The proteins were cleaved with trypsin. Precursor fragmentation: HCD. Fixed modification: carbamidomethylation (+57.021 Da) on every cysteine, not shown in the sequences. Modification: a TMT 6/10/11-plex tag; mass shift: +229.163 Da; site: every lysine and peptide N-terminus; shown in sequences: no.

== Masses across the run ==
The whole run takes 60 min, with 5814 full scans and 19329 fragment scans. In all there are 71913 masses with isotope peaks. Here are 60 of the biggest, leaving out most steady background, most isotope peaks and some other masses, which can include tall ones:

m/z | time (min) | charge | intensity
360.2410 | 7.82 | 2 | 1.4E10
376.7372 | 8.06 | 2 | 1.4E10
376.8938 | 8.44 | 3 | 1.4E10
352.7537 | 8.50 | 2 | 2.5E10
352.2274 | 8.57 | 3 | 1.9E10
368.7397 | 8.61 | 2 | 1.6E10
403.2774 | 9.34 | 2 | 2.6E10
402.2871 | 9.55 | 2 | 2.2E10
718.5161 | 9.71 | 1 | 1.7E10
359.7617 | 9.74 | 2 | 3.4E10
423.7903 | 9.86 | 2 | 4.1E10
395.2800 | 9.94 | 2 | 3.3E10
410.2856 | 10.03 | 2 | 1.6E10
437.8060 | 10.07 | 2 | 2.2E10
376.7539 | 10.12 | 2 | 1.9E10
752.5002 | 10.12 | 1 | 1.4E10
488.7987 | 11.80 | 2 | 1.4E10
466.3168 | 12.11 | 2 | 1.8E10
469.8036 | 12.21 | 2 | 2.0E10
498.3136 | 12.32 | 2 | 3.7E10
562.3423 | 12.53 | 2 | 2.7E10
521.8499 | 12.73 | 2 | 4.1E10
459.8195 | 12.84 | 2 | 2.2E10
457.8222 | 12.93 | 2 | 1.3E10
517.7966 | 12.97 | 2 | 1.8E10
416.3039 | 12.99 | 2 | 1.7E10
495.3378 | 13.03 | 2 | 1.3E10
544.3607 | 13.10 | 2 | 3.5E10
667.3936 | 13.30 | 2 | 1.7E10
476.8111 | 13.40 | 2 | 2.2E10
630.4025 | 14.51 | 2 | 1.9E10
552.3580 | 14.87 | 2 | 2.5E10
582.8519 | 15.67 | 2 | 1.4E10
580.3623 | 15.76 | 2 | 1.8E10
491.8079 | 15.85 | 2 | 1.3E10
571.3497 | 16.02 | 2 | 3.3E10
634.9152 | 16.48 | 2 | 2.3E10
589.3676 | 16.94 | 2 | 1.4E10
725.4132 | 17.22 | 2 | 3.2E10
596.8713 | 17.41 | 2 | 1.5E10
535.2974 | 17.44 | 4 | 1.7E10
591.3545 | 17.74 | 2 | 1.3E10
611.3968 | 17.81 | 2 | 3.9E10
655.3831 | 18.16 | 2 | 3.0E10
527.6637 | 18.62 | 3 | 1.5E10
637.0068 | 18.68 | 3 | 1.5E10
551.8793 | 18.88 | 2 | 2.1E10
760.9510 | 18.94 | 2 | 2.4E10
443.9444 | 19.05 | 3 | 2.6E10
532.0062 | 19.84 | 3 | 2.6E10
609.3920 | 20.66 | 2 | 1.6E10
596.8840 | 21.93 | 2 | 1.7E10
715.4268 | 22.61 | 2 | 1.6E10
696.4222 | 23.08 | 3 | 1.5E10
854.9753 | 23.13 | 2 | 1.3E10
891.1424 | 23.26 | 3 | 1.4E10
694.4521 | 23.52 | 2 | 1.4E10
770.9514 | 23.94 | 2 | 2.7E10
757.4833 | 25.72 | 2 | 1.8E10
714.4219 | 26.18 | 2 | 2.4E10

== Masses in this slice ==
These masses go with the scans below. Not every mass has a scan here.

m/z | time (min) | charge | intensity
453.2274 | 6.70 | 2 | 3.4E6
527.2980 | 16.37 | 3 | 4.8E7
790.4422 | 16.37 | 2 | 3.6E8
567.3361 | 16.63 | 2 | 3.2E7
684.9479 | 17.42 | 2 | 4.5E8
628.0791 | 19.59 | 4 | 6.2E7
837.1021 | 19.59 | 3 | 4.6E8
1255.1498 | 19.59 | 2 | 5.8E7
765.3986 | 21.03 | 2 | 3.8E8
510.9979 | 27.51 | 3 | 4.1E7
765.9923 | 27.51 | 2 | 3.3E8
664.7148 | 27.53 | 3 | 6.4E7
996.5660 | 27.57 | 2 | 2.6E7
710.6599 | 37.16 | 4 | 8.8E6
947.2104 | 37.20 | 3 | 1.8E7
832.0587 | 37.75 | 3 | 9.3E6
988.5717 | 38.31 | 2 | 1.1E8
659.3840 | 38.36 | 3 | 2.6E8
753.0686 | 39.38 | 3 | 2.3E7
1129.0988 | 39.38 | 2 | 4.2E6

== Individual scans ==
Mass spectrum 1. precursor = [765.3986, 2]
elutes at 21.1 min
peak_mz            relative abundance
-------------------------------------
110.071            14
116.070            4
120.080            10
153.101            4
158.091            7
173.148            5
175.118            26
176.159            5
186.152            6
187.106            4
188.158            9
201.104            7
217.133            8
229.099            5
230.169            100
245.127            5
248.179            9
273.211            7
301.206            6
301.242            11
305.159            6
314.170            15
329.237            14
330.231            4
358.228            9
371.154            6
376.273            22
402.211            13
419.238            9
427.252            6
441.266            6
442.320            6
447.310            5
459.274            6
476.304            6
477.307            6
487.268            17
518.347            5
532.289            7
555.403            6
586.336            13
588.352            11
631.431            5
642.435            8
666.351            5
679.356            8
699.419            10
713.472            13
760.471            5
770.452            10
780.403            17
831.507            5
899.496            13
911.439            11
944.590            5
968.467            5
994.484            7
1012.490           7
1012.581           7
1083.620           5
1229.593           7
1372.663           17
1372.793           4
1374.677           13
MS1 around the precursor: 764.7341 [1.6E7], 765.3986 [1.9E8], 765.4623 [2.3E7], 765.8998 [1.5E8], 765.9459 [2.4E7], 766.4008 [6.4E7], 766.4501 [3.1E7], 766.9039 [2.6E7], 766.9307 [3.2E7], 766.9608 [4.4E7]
Matches:
- AGSSFTMTVPFR - 0.99
Fragment annotation: 120.080 is F immonium, 158.091 is y1-NH3, 175.118 is y1, 230.169 is whole tag, 273.211 is a1, 301.206 is b1, 305.159 is y2-NH3, 330.231 is a2, 358.228 is b2, 402.211 is y3-NH3, 419.238 is y3, 532.289 is b4, 679.356 is b5, 780.403 is b6, 911.439 is b7, 994.484 is b8-H2O, 1012.490 is b8, 1229.593 is y11

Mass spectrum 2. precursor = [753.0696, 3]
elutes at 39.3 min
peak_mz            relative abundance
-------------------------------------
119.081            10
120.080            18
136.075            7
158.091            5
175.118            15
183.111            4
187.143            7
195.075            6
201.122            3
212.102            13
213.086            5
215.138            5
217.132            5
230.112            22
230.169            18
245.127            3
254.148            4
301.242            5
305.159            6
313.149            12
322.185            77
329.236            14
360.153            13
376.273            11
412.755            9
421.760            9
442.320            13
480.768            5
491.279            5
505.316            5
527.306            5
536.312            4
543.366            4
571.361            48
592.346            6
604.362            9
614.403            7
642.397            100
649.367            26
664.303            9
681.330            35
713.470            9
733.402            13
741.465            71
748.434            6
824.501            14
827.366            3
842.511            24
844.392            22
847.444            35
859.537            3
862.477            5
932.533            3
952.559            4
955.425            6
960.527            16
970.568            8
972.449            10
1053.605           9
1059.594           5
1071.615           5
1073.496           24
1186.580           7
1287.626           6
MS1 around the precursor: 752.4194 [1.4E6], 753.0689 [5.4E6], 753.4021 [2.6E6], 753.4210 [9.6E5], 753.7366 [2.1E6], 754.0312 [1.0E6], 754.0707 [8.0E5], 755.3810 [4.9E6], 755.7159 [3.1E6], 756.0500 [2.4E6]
Matches:
- VLEAVTQTLTQYPFDFR - 0.99
Fragment annotation: 120.080 is F immonium, 136.075 is Y immonium, 158.091 is y1-NH3, 175.118 is y1, 183.111 is int(VT-H2O), 187.143 is int(TL-CO), 201.122 is int(VT), 212.102 is int(TQ-H2O), 215.138 is int(TL), 217.132 is int(PF-CO), 230.112 is int(TQ), 230.169 is whole tag, 245.127 is int(PF), 301.242 is a1, 305.159 is y2-NH3, 322.185 is y2, 329.236 is b1, 360.153 is int(PFD), 442.320 is b2, 543.366 is a3, 571.361 is b3, 614.403 is a4, 642.397 is b4, 664.303 is y5-NH3, 681.330 is y5, 713.470 is a5, 741.465 is b5, 824.501 is b6-H2O, 827.366 is y6-NH3, 842.511 is b6, 844.392 is y6, 952.559 is b7-H2O, 955.425 is y7-NH3, 970.568 is b7, 972.449 is y7, 1053.605 is b8-H2O, 1071.615 is b8, 1073.496 is y8, 1186.580 is y9, 1287.626 is y10

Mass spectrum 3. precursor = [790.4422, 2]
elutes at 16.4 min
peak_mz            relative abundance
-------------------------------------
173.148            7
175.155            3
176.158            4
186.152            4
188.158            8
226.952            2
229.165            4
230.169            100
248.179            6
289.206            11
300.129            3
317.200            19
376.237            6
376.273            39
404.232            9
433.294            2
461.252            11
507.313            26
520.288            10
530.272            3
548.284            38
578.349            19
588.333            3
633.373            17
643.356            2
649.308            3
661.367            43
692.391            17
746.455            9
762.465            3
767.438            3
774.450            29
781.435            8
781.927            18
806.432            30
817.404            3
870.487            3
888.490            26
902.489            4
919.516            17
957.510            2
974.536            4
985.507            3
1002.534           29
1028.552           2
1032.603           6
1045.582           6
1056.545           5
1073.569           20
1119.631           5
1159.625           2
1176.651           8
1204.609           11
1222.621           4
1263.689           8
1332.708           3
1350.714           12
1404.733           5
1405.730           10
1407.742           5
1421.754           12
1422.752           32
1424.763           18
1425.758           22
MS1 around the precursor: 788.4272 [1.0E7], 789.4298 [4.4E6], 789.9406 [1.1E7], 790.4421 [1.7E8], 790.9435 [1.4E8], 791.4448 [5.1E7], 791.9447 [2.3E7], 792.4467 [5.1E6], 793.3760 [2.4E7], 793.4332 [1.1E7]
Matches:
- SSGSLLNNAMK - 0.99
Fragment annotation: 230.169 is whole tag, 289.206 is a1, 300.129 is int(NNA), 317.200 is b1, 376.237 is a2, 376.273 is y1, 404.232 is b2, 461.252 is b3, 507.313 is y2, 520.288 is a4, 530.272 is b4-H2O, 548.284 is b4, 578.349 is y3, 633.373 is a5, 643.356 is b5-H2O, 661.367 is b5, 692.391 is y4, 746.455 is a6, 774.450 is b6, 781.435 is parent-H2O++, 781.927 is parent-NH3++, 806.432 is y5, 870.487 is b7-H2O, 888.490 is b7, 902.489 is y6-NH3, 919.516 is y6, 974.536 is a8, 985.507 is b8-NH3, 1002.534 is b8, 1032.603 is y7, 1045.582 is a9, 1056.545 is b9-NH3, 1073.569 is b9, 1119.631 is y8, 1159.625 is y9-NH3, 1176.651 is y9, 1204.609 is b10, 1263.689 is y10

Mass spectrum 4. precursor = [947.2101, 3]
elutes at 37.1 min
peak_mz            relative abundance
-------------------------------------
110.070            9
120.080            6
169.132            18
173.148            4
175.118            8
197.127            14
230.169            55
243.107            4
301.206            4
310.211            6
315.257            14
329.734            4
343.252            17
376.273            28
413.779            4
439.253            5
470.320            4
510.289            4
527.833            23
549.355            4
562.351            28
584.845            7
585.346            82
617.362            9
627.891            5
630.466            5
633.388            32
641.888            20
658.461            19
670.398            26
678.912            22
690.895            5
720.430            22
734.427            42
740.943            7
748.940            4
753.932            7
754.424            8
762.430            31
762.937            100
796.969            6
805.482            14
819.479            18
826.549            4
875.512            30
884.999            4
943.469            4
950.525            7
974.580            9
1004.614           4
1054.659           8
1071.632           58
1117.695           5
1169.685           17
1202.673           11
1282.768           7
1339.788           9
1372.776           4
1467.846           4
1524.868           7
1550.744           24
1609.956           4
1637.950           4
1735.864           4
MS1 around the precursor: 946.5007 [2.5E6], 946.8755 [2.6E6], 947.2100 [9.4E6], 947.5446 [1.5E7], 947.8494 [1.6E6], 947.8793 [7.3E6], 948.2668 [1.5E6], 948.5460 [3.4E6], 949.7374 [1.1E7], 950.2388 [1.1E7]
Matches:
- AKPALDDLGQGLMPVLEAWK - 0.99
Fragment annotation: 169.132 is int(PV-CO), 197.127 is int(PV), 230.169 is whole tag, 243.107 is int(GQG), 301.206 is b1, 310.211 is int(PVL), 329.734 is b2++, 376.273 is y1, 413.779 is b4++, 439.253 is int(PVLE), 470.320 is b5++, 510.289 is int(PVLEA), 527.833 is b6++, 562.351 is y2, 585.346 is b7++, 630.466 is a2, 633.388 is y3, 641.888 is b8++, 658.461 is b2, 670.398 is b9++, 734.427 is b10++, 753.932 is b11-H2O++, 754.424 is b11-NH3++, 762.430 is y4, 762.937 is b11++, 819.479 is b12++, 826.549 is b4, 875.512 is y5, 884.999 is b13++, 974.580 is y6, 1054.659 is b6, 1071.632 is y7, 1169.685 is b7, 1202.673 is y8, 1282.768 is b8, 1339.788 is b9, 1372.776 is y10, 1467.846 is b10, 1524.868 is b11, 1609.956 is a12, 1637.950 is b12

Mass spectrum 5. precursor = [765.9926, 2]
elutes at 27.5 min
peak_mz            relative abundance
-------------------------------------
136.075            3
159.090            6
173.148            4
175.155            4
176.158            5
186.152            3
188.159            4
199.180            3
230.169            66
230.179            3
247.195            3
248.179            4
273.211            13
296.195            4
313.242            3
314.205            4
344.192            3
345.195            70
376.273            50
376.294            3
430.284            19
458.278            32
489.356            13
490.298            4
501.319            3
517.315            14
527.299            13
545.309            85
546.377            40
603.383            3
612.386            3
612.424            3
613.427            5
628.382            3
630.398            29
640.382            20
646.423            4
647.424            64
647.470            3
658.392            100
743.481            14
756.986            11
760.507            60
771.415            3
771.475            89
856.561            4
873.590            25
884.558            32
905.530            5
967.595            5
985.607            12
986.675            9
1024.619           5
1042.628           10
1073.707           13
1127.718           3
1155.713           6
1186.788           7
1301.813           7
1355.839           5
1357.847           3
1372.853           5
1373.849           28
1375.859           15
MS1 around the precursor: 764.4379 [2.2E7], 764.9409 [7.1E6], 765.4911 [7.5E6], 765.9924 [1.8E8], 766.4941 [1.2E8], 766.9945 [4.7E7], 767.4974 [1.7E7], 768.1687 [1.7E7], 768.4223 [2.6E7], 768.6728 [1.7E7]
Matches:
- DLSLIITGLK - 0.99
Fragment annotation: 230.169 is whole tag, 296.195 is int(LSL-H2O), 314.205 is int(LSL), 345.195 is b1, 376.273 is y1, 430.284 is a2, 458.278 is b2, 489.356 is y2, 517.315 is a3, 527.299 is b3-H2O, 545.309 is b3, 546.377 is y3, 630.398 is y4-NH3, 640.382 is b4-H2O, 647.424 is y4, 658.392 is b4, 743.481 is y5-NH3, 756.986 is parent-H2O++, 760.507 is y5, 771.475 is b5, 856.561 is y6-NH3, 873.590 is y6, 884.558 is b6, 967.595 is b7-H2O, 985.607 is b7, 986.675 is y7, 1024.619 is b8-H2O, 1042.628 is b8, 1073.707 is y8, 1127.718 is a9, 1155.713 is b9, 1186.788 is y9

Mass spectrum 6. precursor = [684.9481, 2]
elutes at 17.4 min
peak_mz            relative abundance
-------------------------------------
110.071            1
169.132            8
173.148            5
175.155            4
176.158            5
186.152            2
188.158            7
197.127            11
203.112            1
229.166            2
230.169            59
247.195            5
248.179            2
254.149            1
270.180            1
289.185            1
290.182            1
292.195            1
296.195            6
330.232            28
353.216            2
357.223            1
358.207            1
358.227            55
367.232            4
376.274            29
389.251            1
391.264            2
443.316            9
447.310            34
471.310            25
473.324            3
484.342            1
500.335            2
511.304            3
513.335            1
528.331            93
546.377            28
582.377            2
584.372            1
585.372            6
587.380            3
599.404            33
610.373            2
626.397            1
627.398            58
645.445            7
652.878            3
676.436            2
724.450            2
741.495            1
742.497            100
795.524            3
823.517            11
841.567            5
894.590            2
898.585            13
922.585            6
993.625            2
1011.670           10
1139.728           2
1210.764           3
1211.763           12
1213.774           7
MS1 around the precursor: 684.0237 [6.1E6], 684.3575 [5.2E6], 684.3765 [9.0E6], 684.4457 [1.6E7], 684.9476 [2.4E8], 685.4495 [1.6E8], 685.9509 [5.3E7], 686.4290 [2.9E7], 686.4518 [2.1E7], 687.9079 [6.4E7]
Matches:
- QLGVPVVAK - 0.99
Fragment annotation: 169.132 is int(VP-CO), 197.127 is int(VP), 230.169 is whole tag, 254.149 is int(GVP), 270.180 is int(LGV), 296.195 is int(VPV), 330.232 is a1, 353.216 is int(GVPV), 358.227 is b1, 367.232 is int(LGVP), 376.274 is y1, 443.316 is a2, 447.310 is y2, 471.310 is b2, 500.335 is a3, 511.304 is b3-NH3, 528.331 is b3, 546.377 is y3, 599.404 is a4, 610.373 is b4-NH3, 627.398 is b4, 645.445 is y4, 676.436 is parent-NH3++, 724.450 is b5, 742.497 is y5, 795.524 is a6, 823.517 is b6, 841.567 is y6, 894.590 is a7, 898.585 is y7, 922.585 is b7, 993.625 is b8, 1011.670 is y8

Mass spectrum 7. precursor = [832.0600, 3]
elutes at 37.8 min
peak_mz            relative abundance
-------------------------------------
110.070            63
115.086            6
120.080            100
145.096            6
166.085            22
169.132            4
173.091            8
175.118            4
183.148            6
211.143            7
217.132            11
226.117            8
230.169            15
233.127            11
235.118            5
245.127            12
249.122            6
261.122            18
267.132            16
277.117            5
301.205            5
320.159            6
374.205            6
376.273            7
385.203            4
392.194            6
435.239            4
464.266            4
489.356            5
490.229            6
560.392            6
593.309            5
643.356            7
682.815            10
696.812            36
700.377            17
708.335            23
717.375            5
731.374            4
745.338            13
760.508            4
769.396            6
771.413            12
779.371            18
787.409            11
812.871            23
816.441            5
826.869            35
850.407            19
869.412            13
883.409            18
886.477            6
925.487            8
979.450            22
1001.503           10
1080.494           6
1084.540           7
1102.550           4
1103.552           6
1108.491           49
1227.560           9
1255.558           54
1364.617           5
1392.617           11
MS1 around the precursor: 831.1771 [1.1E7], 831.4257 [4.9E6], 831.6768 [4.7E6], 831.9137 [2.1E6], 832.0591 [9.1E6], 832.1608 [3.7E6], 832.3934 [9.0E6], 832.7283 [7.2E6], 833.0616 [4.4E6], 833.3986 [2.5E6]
Matches: none found

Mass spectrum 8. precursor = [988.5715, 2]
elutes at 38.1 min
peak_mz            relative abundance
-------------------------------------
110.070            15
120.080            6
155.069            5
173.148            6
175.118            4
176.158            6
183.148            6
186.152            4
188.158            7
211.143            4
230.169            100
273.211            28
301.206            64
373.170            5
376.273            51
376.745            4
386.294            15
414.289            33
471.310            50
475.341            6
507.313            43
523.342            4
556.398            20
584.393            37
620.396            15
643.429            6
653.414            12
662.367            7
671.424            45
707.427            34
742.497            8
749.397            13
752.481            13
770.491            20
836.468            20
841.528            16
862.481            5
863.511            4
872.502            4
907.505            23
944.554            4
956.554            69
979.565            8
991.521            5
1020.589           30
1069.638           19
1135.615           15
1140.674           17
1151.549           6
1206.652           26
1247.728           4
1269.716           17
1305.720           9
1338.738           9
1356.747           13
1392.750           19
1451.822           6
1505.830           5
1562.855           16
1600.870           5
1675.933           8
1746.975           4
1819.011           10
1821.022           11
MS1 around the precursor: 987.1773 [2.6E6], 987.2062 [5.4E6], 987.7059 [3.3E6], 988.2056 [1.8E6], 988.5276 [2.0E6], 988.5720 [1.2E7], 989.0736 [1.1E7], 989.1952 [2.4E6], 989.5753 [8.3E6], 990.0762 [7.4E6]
Matches:
- AIGLSVADLAESIMK - 0.99
Fragment annotation: 230.169 is whole tag, 273.211 is a1, 301.206 is b1, 373.170 is int(SVAD), 376.273 is y1, 386.294 is a2, 414.289 is b2, 471.310 is b3, 507.313 is y2, 556.398 is a4, 584.393 is b4, 620.396 is y3, 643.429 is a5, 653.414 is b5-H2O, 671.424 is b5, 707.427 is y4, 742.497 is a6, 752.481 is b6-H2O, 770.491 is b6, 836.468 is y5, 841.528 is b7, 907.505 is y6, 956.554 is b8, 979.565 is parent-H2O++, 1020.589 is y7, 1069.638 is b9, 1135.615 is y8, 1140.674 is b10, 1206.652 is y9, 1269.716 is b11, 1305.720 is y10, 1338.738 is b12-H2O, 1356.747 is b12, 1392.750 is y11, 1451.822 is b13-H2O, 1505.830 is y12, 1562.855 is y13, 1600.870 is b14, 1675.933 is y14

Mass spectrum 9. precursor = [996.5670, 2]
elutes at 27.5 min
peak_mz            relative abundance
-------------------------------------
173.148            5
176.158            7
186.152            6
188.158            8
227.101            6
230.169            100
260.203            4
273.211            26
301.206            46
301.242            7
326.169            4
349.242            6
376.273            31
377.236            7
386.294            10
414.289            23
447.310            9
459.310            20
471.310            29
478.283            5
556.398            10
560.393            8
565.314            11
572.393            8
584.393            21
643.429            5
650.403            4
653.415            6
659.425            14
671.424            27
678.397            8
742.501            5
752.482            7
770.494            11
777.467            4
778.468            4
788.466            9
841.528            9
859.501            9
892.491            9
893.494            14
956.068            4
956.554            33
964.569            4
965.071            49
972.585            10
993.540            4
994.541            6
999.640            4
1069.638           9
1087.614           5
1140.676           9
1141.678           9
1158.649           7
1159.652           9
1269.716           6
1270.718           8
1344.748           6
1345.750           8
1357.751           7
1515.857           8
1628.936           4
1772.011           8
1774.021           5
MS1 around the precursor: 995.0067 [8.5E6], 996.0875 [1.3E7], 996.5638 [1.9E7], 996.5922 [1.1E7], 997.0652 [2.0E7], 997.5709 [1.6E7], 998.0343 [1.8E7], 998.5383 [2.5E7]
Compared with scan 8, the neutral mass is about 15.99 Da heavier. Shared peaks include scan 8's b5, b6, b7, b8, b9, b10, b11 and y1.
Matches:
- AIGLSVADLAESIM[Oxidation]K - 0.99
Fragment annotation: 230.169 is whole tag, 273.211 is a1, 301.206 is b1, 376.273 is y1, 386.294 is a2, 414.289 is b2, 459.310 is y2-CH4SO, 471.310 is b3, 556.398 is a4, 572.393 is y3-CH4SO, 584.393 is b4, 643.429 is a5, 653.415 is b5-H2O, 659.425 is y4-CH4SO, 671.424 is b5, 742.501 is a6, 752.482 is b6-H2O, 770.494 is b6, 788.466 is y5-CH4SO, 841.528 is b7, 859.501 is y6-CH4SO, 956.554 is b8, 964.569 is parent-CH4SO++, 972.585 is y7-CH4SO, 1069.638 is b9, 1087.614 is y8-CH4SO, 1140.676 is b10, 1141.678 is b10 iso1, 1158.649 is y9-CH4SO, 1159.652 is y9-CH4SO iso1, 1269.716 is b11, 1270.718 is b11 iso1, 1344.748 is y11-CH4SO, 1345.750 is y11-CH4SO iso1

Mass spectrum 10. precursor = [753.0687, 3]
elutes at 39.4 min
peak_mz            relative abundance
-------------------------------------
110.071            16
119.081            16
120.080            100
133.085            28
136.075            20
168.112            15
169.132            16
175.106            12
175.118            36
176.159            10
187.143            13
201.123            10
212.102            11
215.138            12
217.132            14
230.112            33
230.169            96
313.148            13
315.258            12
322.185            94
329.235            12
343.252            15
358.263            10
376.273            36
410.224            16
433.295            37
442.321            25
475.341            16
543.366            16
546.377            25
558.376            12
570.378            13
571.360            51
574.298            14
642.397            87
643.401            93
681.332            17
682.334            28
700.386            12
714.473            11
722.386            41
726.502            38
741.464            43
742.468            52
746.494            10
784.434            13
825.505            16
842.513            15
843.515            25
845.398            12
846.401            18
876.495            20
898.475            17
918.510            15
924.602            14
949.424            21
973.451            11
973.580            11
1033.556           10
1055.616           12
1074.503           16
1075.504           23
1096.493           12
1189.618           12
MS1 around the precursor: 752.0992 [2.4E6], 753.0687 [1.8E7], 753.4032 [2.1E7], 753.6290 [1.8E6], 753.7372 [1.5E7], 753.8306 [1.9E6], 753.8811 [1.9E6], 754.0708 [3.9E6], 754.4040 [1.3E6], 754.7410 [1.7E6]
The same precursor as scan 2 and at about the same time. Shared peaks include scan 2's b2, b3, b4, b5, b6, y1, y2 and y5.
Matches:
- VLEAVTQTLTQYPFDFR - 0.99
Fragment annotation: 120.080 is F immonium, 136.075 is Y immonium, 175.118 is y1, 230.169 is whole tag, 322.185 is y2, 329.235 is b1, 442.321 is b2, 543.366 is a3, 571.360 is b3, 642.397 is b4, 681.332 is y5, 741.464 is b5, 842.513 is b6

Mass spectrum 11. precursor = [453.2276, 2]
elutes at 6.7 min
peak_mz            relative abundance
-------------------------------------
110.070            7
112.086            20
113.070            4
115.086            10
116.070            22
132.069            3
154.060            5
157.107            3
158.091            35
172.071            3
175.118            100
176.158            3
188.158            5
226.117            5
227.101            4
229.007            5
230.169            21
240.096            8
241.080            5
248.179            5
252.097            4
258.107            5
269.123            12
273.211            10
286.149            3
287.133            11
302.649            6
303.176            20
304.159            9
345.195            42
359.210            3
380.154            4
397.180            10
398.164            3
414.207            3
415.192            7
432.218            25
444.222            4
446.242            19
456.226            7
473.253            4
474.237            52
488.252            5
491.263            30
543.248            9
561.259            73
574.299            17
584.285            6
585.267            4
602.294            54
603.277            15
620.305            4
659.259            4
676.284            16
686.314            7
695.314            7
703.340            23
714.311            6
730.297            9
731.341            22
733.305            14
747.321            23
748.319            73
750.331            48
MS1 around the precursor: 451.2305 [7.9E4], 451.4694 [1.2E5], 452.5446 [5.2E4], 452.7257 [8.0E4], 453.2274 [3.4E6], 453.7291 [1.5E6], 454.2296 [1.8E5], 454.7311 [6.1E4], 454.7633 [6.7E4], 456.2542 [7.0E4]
Matches: no reliable match

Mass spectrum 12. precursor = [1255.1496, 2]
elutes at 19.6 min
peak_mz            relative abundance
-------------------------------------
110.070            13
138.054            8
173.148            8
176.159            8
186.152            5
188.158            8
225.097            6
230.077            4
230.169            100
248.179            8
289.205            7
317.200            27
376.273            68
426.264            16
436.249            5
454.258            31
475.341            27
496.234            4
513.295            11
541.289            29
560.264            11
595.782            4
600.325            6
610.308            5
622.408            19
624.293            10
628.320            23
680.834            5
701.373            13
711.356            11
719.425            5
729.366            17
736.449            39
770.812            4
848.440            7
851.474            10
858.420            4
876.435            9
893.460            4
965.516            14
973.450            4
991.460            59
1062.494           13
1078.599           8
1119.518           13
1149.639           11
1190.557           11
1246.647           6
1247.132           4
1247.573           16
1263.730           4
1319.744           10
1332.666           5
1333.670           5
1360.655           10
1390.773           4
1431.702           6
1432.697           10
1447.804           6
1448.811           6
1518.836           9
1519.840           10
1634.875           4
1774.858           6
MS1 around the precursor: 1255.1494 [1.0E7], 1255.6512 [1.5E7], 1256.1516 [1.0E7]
Matches:
- SHSSTFDAGAGIALNDNFVK - 0.99
Fragment annotation: 110.070 is H immonium, 225.097 is int(HS), 230.077 is int(ND), 230.169 is whole tag, 289.205 is a1, 317.200 is b1, 376.273 is y1, 426.264 is a2, 436.249 is b2-H2O, 454.258 is b2, 475.341 is y2, 513.295 is a3, 541.289 is b3, 595.782 is b10++, 600.325 is a4, 610.308 is b4-H2O, 622.408 is y3, 624.293 is b11++, 628.320 is b4, 680.834 is b12++, 701.373 is a5, 711.356 is b5-H2O, 719.425 is y4-NH3, 729.366 is b5, 736.449 is y4, 848.440 is a6, 851.474 is y5, 858.420 is b6-H2O, 876.435 is b6, 965.516 is y6, 973.450 is b7-H2O, 991.460 is b7, 1062.494 is b8, 1078.599 is y7, 1119.518 is b9, 1149.639 is y8, 1190.557 is b10, 1246.647 is parent-NH3++, 1247.573 is b11, 1319.744 is y10, 1332.666 is a12, 1333.670 is a12 iso1, 1360.655 is b12, 1390.773 is y11, 1431.702 is b13, 1432.697 is b13 iso1, 1447.804 is y12, 1448.811 is y12 iso1, 1518.836 is y13, 1519.840 is y13 iso1

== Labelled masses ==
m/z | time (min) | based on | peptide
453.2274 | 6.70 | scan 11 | unknown
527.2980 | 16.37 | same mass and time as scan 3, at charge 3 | SSGSLLNNAMK
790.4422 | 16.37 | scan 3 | SSGSLLNNAMK
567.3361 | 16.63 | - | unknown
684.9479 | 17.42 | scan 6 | QLGVPVVAK
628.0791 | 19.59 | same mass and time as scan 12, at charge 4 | SHSSTFDAGAGIALNDNFVK
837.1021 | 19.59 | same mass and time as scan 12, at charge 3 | SHSSTFDAGAGIALNDNFVK
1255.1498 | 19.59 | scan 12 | SHSSTFDAGAGIALNDNFVK
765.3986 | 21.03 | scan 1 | AGSSFTMTVPFR
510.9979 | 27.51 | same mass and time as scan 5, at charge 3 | DLSLIITGLK
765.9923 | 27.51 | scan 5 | DLSLIITGLK
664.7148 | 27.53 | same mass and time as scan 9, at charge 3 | AIGLSVADLAESIM[Oxidation]K
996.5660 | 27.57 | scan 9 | AIGLSVADLAESIM[Oxidation]K
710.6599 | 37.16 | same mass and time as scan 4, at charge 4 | AKPALDDLGQGLMPVLEAWK
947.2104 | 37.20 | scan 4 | AKPALDDLGQGLMPVLEAWK
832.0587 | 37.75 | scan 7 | unknown
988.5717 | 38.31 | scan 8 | AIGLSVADLAESIMK
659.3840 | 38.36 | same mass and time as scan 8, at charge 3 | AIGLSVADLAESIMK
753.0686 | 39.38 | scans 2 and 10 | VLEAVTQTLTQYPFDFR
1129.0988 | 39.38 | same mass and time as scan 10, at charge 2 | VLEAVTQTLTQYPFDFR